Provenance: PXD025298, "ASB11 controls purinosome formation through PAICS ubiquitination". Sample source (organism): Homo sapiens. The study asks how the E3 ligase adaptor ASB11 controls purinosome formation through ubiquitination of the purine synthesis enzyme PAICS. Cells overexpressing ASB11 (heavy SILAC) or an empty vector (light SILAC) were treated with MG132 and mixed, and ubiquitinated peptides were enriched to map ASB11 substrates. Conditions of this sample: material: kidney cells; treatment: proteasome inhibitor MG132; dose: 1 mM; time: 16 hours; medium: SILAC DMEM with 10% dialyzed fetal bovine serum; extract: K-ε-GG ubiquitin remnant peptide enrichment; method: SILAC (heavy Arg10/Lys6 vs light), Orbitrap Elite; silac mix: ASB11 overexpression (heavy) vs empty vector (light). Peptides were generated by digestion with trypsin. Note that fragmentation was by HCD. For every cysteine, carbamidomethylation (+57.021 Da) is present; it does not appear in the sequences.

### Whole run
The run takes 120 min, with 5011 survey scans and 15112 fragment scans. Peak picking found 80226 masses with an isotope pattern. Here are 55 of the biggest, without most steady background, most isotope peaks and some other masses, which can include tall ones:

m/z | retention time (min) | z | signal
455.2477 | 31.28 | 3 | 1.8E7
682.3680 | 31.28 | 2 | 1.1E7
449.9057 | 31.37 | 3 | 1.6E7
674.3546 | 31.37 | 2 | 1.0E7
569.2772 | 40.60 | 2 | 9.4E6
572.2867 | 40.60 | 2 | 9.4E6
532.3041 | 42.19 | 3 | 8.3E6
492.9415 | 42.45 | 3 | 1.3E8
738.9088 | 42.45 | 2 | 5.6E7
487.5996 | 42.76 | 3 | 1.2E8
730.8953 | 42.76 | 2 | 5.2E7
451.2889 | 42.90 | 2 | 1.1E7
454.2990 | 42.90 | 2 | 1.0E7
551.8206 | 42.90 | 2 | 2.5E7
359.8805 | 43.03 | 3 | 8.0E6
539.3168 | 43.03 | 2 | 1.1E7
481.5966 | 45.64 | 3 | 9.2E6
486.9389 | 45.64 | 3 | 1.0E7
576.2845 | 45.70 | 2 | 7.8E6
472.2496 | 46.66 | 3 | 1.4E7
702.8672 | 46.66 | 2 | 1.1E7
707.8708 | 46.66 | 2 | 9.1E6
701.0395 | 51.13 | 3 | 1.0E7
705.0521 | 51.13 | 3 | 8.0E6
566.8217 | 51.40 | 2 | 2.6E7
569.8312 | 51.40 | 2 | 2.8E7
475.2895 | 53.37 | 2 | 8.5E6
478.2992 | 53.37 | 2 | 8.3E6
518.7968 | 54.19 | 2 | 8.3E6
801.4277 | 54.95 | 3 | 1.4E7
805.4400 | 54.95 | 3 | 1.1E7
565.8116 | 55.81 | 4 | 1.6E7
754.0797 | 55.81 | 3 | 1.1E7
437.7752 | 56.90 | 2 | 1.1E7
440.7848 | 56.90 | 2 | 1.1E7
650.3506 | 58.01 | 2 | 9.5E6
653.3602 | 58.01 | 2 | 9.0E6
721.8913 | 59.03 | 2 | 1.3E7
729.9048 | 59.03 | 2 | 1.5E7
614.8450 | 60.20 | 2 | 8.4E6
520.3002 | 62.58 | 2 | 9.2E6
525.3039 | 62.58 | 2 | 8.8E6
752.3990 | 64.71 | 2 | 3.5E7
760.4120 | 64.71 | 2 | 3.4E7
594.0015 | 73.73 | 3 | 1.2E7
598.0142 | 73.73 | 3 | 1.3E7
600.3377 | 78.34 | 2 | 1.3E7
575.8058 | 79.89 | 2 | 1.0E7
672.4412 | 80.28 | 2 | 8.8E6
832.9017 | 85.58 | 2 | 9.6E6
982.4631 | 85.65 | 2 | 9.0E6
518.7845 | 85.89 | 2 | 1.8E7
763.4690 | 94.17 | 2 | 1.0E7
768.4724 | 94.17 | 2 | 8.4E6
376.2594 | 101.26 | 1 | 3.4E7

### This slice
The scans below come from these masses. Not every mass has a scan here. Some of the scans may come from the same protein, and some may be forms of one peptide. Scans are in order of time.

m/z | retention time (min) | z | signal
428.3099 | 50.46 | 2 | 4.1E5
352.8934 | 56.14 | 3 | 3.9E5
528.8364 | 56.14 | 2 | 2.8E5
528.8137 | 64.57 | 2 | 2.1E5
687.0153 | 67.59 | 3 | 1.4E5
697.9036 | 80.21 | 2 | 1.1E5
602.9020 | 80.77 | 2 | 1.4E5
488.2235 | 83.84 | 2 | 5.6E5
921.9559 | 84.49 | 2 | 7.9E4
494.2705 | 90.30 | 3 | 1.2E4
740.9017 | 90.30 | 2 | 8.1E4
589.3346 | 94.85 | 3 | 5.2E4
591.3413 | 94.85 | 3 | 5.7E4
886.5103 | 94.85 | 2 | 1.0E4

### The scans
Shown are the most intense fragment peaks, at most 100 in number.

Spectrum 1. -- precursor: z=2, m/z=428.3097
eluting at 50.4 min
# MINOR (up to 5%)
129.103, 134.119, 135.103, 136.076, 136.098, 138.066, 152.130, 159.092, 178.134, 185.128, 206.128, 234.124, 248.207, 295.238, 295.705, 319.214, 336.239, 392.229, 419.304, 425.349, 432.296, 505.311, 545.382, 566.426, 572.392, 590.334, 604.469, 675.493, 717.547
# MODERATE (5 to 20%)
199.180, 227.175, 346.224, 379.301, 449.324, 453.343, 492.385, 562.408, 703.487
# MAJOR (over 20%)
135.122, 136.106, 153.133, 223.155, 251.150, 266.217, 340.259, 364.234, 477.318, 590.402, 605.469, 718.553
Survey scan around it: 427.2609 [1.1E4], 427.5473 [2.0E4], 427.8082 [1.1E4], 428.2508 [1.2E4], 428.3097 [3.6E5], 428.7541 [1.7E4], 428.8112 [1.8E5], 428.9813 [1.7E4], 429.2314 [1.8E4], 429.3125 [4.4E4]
Fragment matches: 135.122 (y(1)-H2O) | 136.106 (y(1)-NH3) | 153.133 (y(1)) | 199.180 (internal LI-CO) | 223.155 (a(2)) | 227.175 (internal LI) | 248.207 (y(2)-H2O) | 251.150 (b(2)) | 266.217 (y(2)) | 295.705 (b(5)++) | 336.239 (a(3)) | 340.259 (internal LIL) | 346.224 (b(3)-H2O) | 364.234 (b(3)) | 379.301 (y(3)) | 419.304 (p-H2O++) | 449.324 (a(4)) | 453.343 (internal LILL) | 477.318 (b(4)) | 492.385 (y(4)) | 562.408 (a(5)) | 572.392 (b(5)-H2O) | 590.402 (b(5)) | 605.469 (y(5)) | 675.493 (a(6)) | 703.487 (b(6)) | 718.553 (y(6))
Plausible peptides:
1. HLILLIK(+6.02) | firm, 99%
From: E3 ubiquitin-protein ligase UBR4 (UBR4, Q5T4S7)

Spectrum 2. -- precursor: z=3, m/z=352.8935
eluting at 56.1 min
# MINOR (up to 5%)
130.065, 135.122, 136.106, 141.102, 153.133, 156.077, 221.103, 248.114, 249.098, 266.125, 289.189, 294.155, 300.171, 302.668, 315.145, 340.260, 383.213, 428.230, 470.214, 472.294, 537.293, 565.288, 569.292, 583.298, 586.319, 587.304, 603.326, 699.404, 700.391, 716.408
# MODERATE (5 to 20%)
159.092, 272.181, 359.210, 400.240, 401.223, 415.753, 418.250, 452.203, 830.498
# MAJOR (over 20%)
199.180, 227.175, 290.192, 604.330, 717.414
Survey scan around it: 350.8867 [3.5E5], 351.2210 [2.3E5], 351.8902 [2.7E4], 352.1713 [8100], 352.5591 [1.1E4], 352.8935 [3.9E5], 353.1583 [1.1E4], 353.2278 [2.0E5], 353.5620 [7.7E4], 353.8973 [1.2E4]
Fragment matches: 135.122 (y(1)-H2O) | 136.106 (y(1)-NH3) | 153.133 (y(1)) | 159.092 (imm. W) | 199.180 (a(2)) | 227.175 (b(2)) | 266.125 (internal QH) | 272.181 (y(2)-H2O) | 290.192 (y(2)) | 294.155 (y(4)-NH3++) | 300.171 (internal IW) | 302.668 (y(4)++) | 315.145 (internal WQ) | 340.260 (b(3)) | 359.210 (y(5)++) | 400.240 (y(3)-H2O) | 401.223 (y(3)-NH3) | 415.753 (y(6)++) | 418.250 (y(3)) | 428.230 (internal IWQ) | 452.203 (internal WQH) | 472.294 (y(7)++) | 565.288 (internal IWQH) | 586.319 (y(4)-H2O) | 587.304 (y(4)-NH3) | 604.330 (y(4)) | 700.391 (y(5)-NH3) | 717.414 (y(5)) | 830.498 (y(6))
Plausible peptides:
1. LLLIWQHK(+6.02) | firm, 99%
From: E3 ubiquitin-protein ligase UBR4 (UBR4, Q5T4S7)

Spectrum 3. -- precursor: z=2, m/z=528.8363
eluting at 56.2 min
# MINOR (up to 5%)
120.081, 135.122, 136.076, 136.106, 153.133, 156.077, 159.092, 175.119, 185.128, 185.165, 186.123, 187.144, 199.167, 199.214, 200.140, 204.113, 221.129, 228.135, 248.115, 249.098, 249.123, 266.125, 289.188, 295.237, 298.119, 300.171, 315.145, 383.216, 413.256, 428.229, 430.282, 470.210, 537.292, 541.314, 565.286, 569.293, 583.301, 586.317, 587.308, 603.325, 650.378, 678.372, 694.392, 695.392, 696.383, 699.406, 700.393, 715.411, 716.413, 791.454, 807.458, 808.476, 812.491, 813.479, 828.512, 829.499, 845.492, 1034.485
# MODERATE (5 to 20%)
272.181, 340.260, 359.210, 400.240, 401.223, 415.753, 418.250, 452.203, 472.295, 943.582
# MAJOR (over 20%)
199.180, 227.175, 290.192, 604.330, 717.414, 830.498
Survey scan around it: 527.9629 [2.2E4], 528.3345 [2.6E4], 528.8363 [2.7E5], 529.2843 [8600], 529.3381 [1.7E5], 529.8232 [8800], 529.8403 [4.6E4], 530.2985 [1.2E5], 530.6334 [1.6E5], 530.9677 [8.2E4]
Same neutral mass as scan 2, at another charge and at about the same time. Shared peaks include that scan's y(2), y(3), y(4), y(5), y(5)++, y(6), y(6)++ and y(7)++.
Fragment matches: 135.122 (y(1)-H2O) | 136.106 (y(1)-NH3) | 153.133 (y(1)) | 159.092 (imm. W) | 199.180 (a(2)) | 227.175 (b(2)) | 266.125 (internal QH) | 272.181 (y(2)-H2O) | 290.192 (y(2)) | 300.171 (internal IW) | 315.145 (internal WQ) | 340.260 (b(3)) | 359.210 (y(5)++) | 400.240 (y(3)-H2O) | 401.223 (y(3)-NH3) | 413.256 (internal LIW) | 415.753 (y(6)++) | 418.250 (y(3)) | 428.229 (internal IWQ) | 452.203 (internal WQH) | 472.295 (y(7)++) | 541.314 (internal LIWQ) | 565.286 (internal IWQH) | 586.317 (y(4)-H2O) | 587.308 (y(4)-NH3) | 604.330 (y(4)) | 700.393 (y(5)-NH3) | 717.414 (y(5)) | 813.479 (y(6)-NH3) | 830.498 (y(6)) | 943.582 (y(7))
Plausible peptides:
1. LLLIWQHK(+6.02) | firm, 99%
From: E3 ubiquitin-protein ligase UBR4 (UBR4, Q5T4S7)

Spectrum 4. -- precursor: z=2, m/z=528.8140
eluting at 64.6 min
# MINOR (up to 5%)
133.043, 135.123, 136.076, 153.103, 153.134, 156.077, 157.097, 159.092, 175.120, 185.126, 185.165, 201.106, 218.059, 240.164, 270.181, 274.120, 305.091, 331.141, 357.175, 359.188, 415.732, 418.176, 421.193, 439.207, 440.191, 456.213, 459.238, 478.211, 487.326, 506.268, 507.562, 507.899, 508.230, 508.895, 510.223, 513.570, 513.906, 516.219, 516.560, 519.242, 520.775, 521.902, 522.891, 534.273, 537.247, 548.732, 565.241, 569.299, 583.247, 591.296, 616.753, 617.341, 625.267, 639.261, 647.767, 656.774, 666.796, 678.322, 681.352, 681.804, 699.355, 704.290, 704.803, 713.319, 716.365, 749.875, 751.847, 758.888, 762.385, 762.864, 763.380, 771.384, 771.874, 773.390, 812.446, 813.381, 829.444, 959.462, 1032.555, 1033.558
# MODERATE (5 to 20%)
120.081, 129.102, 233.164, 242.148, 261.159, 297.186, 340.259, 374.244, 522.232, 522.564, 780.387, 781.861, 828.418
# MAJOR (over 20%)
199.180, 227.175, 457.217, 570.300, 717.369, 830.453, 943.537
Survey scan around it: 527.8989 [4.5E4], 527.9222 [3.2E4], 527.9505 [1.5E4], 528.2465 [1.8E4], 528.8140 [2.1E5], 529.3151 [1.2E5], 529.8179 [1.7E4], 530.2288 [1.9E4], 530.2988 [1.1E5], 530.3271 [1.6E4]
Fragment matches: 120.081 (imm. F) | 133.043 (imm. C(cam)) | 135.123 (y(1)-H2O) | 153.134 (y(1)) | 199.180 (a(2)) | 218.059 (internal CG) | 227.175 (b(2)) | 233.164 (internal LF-CO) | 240.164 (y(2)) | 261.159 (internal LF) | 274.120 (internal IC) | 297.186 (y(3)) | 305.091 (internal CGS) | 331.141 (internal ICG) | 340.259 (b(3)) | 359.188 (y(6)++) | 374.244 (internal LLF) | 415.732 (y(7)++) | 418.176 (internal ICGS) | 421.193 (internal FIC) | 439.207 (y(4)-H2O) | 440.191 (y(4)-NH3) | 457.217 (y(4)) | 478.211 (internal FICG) | 487.326 (b(4)) | 534.273 (internal LFIC) | 570.300 (y(5)) | 699.355 (y(6)-H2O) | 717.369 (y(6)) | 812.446 (y(7)-H2O) | 830.453 (y(7)) | 943.537 (y(8))
Plausible peptides:
1. LLLFICGSK(+6.02) | firm, 99%
From: E3 ubiquitin-protein ligase UBR4 (UBR4, Q5T4S7)

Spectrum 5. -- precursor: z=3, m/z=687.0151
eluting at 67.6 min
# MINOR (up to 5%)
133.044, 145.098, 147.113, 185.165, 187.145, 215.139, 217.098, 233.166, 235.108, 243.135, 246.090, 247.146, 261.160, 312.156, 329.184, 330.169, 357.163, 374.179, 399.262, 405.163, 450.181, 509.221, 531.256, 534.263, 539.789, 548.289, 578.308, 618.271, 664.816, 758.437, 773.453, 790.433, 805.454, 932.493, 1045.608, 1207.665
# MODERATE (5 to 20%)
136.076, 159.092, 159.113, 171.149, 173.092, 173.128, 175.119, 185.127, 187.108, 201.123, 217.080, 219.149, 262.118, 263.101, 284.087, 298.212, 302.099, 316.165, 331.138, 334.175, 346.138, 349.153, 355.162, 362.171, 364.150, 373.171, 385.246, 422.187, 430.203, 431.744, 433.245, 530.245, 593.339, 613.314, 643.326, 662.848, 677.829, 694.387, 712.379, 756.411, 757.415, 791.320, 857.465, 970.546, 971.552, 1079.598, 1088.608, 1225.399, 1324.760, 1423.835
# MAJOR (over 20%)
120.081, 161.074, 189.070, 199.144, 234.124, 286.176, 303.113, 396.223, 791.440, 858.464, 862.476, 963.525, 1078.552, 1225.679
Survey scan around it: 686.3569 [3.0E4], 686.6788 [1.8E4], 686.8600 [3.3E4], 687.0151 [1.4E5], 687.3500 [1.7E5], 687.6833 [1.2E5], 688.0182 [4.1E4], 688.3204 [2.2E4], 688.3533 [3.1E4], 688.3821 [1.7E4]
Fragment matches: 120.081 (imm. F) | 145.098 (internal TA-CO) | 159.113 (internal SV-CO) | 161.074 (a(2)) | 171.149 (internal VV-CO) | 173.092 (internal TA) | 185.127 (y(1)) | 187.108 (internal SV) | 187.145 (internal TL-CO) | 189.070 (b(2)) | 199.144 (internal VV) | 215.139 (internal TL) | 217.080 (internal DT) | 217.098 (internal FS-H2O) | 219.149 (internal VF-CO) | 234.124 (internal NF-CO) | 235.108 (internal FS) | 246.090 (internal MN) | 247.146 (internal VF) | 262.118 (internal NF) | 263.101 (internal FD) | 286.176 (internal SVV) | 298.212 (y(2)) | 303.113 (b(3)) | 316.165 (internal FSV-H2O) | 331.138 (internal NFS-H2O) | 334.175 (internal FSV) | 346.138 (internal FDT-H2O) | 349.153 (internal NFS) | 362.171 (internal VFD) | 364.150 (internal FDT) | 385.246 (internal SVVV) | 396.223 (y(7)++) | 399.262 (y(3)) | 422.187 (a(4)) | 431.744 (y(8)++) | 433.245 (internal FSVV) | 450.181 (b(4)) | 593.339 (y(5)) | 613.314 (y(11)++) | 618.271 (b(6)-H2O) | 662.848 (y(12)++) | 694.387 (y(6)) | 712.379 (y(13)++) | 791.440 (y(7)) | 862.476 (y(8)) | 963.525 (y(9)) | 1078.552 (y(10))
Plausible peptides:
1. GMNFSVVVFDTAPTGHTLR(+10.01) | firm, 99%
From: ATPase GET3 (GET3, O43681)

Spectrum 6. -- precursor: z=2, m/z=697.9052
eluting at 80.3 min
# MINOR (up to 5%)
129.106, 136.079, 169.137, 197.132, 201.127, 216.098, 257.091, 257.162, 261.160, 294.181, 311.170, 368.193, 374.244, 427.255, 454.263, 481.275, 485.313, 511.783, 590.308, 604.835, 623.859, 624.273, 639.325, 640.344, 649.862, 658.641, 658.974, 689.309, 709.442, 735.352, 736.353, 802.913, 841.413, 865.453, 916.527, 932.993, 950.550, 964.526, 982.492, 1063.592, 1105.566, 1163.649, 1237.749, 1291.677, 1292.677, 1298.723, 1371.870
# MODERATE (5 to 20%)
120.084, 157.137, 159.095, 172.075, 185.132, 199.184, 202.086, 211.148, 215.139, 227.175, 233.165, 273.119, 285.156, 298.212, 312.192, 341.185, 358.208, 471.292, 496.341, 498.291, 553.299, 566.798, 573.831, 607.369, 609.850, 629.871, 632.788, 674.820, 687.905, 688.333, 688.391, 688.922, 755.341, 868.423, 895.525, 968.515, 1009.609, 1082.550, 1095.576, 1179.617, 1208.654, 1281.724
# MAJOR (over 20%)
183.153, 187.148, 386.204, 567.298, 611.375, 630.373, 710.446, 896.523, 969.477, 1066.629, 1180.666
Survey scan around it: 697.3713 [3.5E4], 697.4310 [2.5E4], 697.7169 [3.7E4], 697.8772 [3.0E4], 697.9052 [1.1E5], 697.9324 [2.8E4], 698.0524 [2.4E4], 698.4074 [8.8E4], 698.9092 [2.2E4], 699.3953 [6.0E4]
Fragment matches: 215.139 (b(2)) | 273.119 (internal TNG) | 285.156 (internal NGI) | 298.212 (y(2)) | 311.170 (b(3)-H2O) | 358.208 (a(4)) | 368.193 (b(4)-H2O) | 386.204 (b(4)) | 427.255 (y(3)) | 481.275 (b(5)-H2O) | 498.291 (y(4)) | 611.375 (y(5)) | 710.446 (y(6)) | 896.523 (y(7)) | 950.550 (b(9)-H2O) | 1009.609 (y(8)) | 1066.629 (y(9)) | 1163.649 (y(10)-NH3) | 1180.666 (y(10)) | 1281.724 (y(11))
Plausible peptides:
1. LTNGIWVLAELR(+10.01) | firm, 99%
From: AP-1 complex subunit beta-1 (AP1B1, Q10567)

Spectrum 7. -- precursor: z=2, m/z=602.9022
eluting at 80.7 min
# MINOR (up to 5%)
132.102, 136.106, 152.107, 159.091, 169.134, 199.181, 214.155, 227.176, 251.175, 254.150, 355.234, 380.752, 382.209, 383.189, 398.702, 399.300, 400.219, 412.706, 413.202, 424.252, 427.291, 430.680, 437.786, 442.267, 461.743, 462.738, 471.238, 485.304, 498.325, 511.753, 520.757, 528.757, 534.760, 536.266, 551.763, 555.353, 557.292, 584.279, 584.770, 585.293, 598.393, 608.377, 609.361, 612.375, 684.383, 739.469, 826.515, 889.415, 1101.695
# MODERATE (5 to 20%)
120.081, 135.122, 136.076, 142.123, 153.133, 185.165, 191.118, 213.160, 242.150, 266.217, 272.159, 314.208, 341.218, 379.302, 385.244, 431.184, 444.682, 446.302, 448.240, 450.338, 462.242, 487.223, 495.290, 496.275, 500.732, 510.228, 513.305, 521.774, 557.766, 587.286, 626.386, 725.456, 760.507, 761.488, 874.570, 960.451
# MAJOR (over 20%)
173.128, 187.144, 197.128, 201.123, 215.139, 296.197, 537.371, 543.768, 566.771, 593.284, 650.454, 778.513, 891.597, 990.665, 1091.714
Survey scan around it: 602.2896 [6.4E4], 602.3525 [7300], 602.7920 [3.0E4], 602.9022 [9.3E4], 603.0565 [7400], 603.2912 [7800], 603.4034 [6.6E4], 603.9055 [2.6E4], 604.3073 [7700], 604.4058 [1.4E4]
Fragment matches: 135.122 (y(1)-H2O) | 136.106 (y(1)-NH3) | 153.133 (y(1)) | 173.128 (internal TV-CO) | 185.165 (internal VL-CO) | 187.144 (a(2)) | 197.128 (b(2)-H2O) | 199.181 (internal LL-CO) | 201.123 (internal TV) | 213.160 (internal VL) | 214.155 (internal LQ-CO) | 215.139 (b(2)) | 227.176 (internal LL) | 242.150 (internal LQ) | 254.150 (internal LSA-H2O) | 266.217 (y(2)) | 272.159 (internal LSA) | 296.197 (b(3)-H2O) | 314.208 (b(3)) | 341.218 (internal VLQ) | 355.234 (internal LQL) | 379.302 (y(3)) | 380.752 (y(7)-H2O++) | 385.244 (internal LSAL) | 399.300 (a(4)) | 400.219 (internal QLSA) | 427.291 (b(4)) | 437.786 (y(8)-NH3++) | 442.267 (internal TVLQ) | 446.302 (y(8)++) | 450.338 (y(4)) | 537.371 (y(5)) | 555.353 (b(5)) | 650.454 (y(6)) | 760.507 (y(7)-H2O) | 761.488 (y(7)-NH3) | 778.513 (y(7)) | 874.570 (y(8)-NH3) | 891.597 (y(8)) | 990.665 (y(9)) | 1091.714 (y(10))
Plausible peptides:
1. ITVLQLSALLK(+6.02) | firm, 99%
From: E3 ubiquitin-protein ligase UBR4 (UBR4, Q5T4S7)

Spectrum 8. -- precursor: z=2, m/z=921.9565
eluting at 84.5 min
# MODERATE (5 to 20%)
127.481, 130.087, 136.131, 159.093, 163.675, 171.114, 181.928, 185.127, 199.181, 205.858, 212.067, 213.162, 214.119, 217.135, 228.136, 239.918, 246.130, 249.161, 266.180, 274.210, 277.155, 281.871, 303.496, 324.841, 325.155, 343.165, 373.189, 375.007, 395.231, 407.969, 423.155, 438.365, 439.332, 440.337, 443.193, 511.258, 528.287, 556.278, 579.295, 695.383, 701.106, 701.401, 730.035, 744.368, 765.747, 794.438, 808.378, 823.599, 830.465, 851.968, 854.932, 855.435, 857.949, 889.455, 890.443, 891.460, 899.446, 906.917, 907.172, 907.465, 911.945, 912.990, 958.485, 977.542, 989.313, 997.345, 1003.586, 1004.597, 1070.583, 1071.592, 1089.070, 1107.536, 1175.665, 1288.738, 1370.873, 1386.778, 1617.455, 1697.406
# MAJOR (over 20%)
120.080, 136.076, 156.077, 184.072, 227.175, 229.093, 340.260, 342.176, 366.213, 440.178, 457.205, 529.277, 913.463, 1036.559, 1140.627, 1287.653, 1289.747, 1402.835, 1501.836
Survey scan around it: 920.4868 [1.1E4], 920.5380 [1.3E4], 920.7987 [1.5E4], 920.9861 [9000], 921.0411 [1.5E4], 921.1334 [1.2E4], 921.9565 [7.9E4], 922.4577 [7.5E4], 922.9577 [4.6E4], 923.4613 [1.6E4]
Fragment matches: 120.080 (imm. F) | 136.076 (imm. Y) | 156.077 (y(1)) | 212.067 (b(2)-NH3) | 229.093 (b(2)) | 325.155 (b(3)-NH3) | 342.176 (b(3)) | 343.165 (internal NID) | 366.213 (y(3)) | 440.178 (b(4)-NH3) | 457.205 (b(4)) | 529.277 (y(4)) | 556.278 (b(5)) | 913.463 (p-NH3++) | 1287.653 (y(10))
Plausible peptides:
1. NNIDVFYFSTLYPLH | firm, 99%
From: AP-1 complex subunit beta-1 (AP1B1, Q10567)

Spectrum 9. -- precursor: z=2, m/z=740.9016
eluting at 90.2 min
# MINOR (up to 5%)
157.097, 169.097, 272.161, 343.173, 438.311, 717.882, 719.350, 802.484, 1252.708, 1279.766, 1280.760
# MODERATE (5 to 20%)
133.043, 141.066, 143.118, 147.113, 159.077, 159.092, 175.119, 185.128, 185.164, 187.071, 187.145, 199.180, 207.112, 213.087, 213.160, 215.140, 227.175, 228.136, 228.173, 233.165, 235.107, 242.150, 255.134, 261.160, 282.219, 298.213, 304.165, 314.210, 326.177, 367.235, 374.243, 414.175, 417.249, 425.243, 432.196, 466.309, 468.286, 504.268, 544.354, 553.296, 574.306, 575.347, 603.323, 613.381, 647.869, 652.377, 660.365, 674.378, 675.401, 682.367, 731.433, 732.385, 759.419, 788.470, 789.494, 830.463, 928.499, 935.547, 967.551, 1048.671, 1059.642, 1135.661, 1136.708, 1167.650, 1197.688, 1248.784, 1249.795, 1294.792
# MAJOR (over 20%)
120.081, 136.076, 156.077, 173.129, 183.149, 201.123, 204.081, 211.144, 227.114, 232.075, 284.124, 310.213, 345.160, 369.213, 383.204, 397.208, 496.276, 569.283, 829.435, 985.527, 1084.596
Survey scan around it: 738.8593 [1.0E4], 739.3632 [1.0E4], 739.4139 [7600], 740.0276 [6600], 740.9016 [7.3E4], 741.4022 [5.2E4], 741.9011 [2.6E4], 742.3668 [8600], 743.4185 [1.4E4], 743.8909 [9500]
Fragment matches: 120.081 (imm. F) | 133.043 (a(1)) | 147.113 (y(1)) | 204.081 (a(2)) | 232.075 (b(2)) | 345.160 (b(3)) | 374.243 (y(3)) | 414.175 (b(4)-H2O) | 432.196 (b(4)) | 468.286 (y(8)++) | 544.354 (y(5)) | 675.401 (y(6)) | 731.433 (p-H2O++) | 788.470 (y(7)) | 935.547 (y(8)) | 1048.671 (y(9)) | 1135.661 (y(10)) | 1248.784 (y(11)) | 1249.795 (y(11) isotope)
Plausible peptides:
1. CALSLFLMAVNIK isolated at M+1 | good, 90%
From: E3 ubiquitin-protein ligase UBR4 (UBR4, Q5T4S7)

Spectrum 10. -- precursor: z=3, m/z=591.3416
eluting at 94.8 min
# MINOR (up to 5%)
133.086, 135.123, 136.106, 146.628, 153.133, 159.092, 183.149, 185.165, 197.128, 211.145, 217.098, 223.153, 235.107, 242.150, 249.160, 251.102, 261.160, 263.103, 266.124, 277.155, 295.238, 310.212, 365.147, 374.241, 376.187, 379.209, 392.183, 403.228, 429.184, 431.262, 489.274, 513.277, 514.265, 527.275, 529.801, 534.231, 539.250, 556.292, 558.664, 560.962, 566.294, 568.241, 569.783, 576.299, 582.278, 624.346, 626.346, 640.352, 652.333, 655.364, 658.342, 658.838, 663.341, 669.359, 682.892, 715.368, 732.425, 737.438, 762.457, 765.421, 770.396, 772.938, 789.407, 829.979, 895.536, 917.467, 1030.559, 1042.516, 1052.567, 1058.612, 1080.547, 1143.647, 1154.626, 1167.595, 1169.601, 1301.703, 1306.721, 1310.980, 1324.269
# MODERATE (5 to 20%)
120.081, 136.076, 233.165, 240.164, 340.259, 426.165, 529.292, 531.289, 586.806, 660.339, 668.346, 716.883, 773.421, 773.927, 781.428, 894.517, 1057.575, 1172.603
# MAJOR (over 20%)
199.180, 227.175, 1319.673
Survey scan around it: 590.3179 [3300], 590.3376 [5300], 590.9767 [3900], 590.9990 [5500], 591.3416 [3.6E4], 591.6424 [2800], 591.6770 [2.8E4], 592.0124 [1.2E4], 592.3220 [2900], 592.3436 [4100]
Fragment matches: 120.081 (imm. F) | 135.123 (y(1)-H2O) | 136.076 (imm. Y) | 136.106 (y(1)-NH3) | 153.133 (y(1)) | 199.180 (a(2)) | 227.175 (b(2)) | 233.165 (internal IF-CO) | 235.107 (internal FD-CO) | 240.164 (y(2)) | 249.160 (internal YL-CO) | 251.102 (internal YS) | 261.160 (internal IF) | 263.103 (internal FD) | 266.124 (internal HQ) | 277.155 (internal YL) | 340.259 (b(3)) | 374.241 (internal LIF) | 376.187 (internal IFD) | 379.209 (internal LHQ) | 392.183 (internal DYL) | 403.228 (y(3)) | 426.165 (internal FDY) | 429.184 (internal HQY) | 489.274 (internal LIFD) | 513.277 (y(4)-H2O) | 514.265 (y(4)-NH3) | 529.292 (y(8)++) | 529.801 (y(8)++ isotope) | 531.289 (y(4)) | 539.250 (internal IFDY) | 586.806 (y(9)++) | 660.339 (y(10)++) | 668.346 (y(5)) | 669.359 (y(5) isotope) | 716.883 (y(11)++) | 773.421 (y(12)++) | 773.927 (y(12)++ isotope) | 781.428 (y(6)) | 894.517 (y(7)) | 1057.575 (y(8)) | 1172.603 (y(9)) | 1319.673 (y(10))
Plausible peptides:
1. LLLIFDYLLHQYSK(+6.02) | firm, 99%
From: E3 ubiquitin-protein ligase UBR4 (UBR4, Q5T4S7)

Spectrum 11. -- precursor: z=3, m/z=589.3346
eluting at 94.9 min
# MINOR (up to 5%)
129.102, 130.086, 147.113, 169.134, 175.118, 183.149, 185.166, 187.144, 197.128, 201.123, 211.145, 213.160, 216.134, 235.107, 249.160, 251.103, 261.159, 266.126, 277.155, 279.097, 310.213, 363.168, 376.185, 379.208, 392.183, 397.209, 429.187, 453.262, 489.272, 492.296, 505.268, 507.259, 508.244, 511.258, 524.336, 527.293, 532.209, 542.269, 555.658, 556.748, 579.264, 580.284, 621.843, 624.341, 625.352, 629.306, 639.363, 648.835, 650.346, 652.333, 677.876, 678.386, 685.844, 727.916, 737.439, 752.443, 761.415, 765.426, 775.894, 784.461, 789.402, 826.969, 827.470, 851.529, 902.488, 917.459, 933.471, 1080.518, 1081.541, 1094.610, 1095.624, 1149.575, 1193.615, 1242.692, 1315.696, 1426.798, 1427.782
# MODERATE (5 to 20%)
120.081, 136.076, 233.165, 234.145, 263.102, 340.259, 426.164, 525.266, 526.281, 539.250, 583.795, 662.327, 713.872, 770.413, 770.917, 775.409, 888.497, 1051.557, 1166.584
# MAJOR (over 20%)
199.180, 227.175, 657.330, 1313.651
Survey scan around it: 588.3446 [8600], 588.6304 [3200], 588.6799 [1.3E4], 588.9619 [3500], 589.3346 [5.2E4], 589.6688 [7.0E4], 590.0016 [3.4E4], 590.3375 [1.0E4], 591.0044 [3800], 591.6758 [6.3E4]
Relative to scan 10, the neutral mass is about 6.02 Da lighter. The peaks in common include that scan's b(2) and b(3). Shifted by that mass: that scan's y(1) to 147.113, y(2) to 234.145, y(3) to 397.209, y(4) to 525.266, y(5) to 662.327.
Fragment matches: 120.081 (imm. F) | 129.102 (y(1)-H2O) | 130.086 (y(1)-NH3) | 136.076 (imm. Y) | 147.113 (y(1)) | 199.180 (a(2)) | 216.134 (y(2)-H2O) | 227.175 (b(2)) | 233.165 (internal IF-CO) | 234.145 (y(2)) | 235.107 (internal FD-CO) | 249.160 (internal YL-CO) | 251.103 (internal YS) | 261.159 (internal IF) | 263.102 (internal FD) | 266.126 (internal HQ) | 277.155 (internal YL) | 279.097 (internal DY) | 340.259 (b(3)) | 376.185 (internal IFD) | 379.208 (internal LHQ) | 392.183 (internal DYL) | 397.209 (y(3)) | 426.164 (internal FDY) | 429.187 (internal HQY) | 489.272 (internal LIFD) | 492.296 (internal LLHQ) | 505.268 (internal DYLL) | 507.259 (y(4)-H2O) | 508.244 (y(4)-NH3) | 525.266 (y(4)) | 526.281 (y(8)++) | 527.293 (internal YLLH) | 539.250 (internal IFDY) | 542.269 (internal LHQY) | 583.795 (y(9)++) | 657.330 (y(10)++) | 662.327 (y(5)) | 713.872 (y(11)++) | 761.415 (y(12)-H2O++) | 770.413 (y(12)++) | 770.917 (y(12)++ isotope) | 775.409 (y(6)) | 888.497 (y(7)) | 1051.557 (y(8)) | 1166.584 (y(9)) | 1313.651 (y(10))
Plausible peptides:
1. LLLIFDYLLHQYSK | firm, 99%
From: E3 ubiquitin-protein ligase UBR4 (UBR4, Q5T4S7)

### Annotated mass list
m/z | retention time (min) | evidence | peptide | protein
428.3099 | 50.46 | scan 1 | HLILLIK(+6.02) | UBR4
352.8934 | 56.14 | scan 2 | LLLIWQHK(+6.02) | UBR4
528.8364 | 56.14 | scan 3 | LLLIWQHK(+6.02) | UBR4
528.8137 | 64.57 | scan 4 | LLLFICGSK(+6.02) | UBR4
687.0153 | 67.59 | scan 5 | GMNFSVVVFDTAPTGHTLR(+10.01) | GET3
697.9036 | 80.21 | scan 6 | LTNGIWVLAELR(+10.01) | AP1B1
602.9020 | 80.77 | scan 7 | ITVLQLSALLK(+6.02) | UBR4
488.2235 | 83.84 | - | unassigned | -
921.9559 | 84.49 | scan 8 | NNIDVFYFSTLYPLH | AP1B1
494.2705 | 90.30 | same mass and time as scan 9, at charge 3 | CALSLFLMAVNIK isolated at M+1 | UBR4
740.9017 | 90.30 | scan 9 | CALSLFLMAVNIK isolated at M+1 | UBR4
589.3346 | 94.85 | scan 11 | LLLIFDYLLHQYSK | UBR4
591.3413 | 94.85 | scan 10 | LLLIFDYLLHQYSK(+6.02) | UBR4
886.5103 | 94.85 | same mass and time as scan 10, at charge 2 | LLLIFDYLLHQYSK(+6.02) | UBR4

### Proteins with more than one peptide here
- Scans 1, 2, 3, 4, 7, 9, 10 and 11: 6 peptides of E3 ubiquitin-protein ligase UBR4 (UBR4, Q5T4S7). These scans cover residues 128-134, 760-767, 858-871, 1921-1931, 3213-3221 and 3992-4004 of its 5183 residues.
- Scans 6 and 8: 2 peptides of AP-1 complex subunit beta-1 (AP1B1, Q10567). These scans cover residues 818-832 and 902-913 of its 949 residues.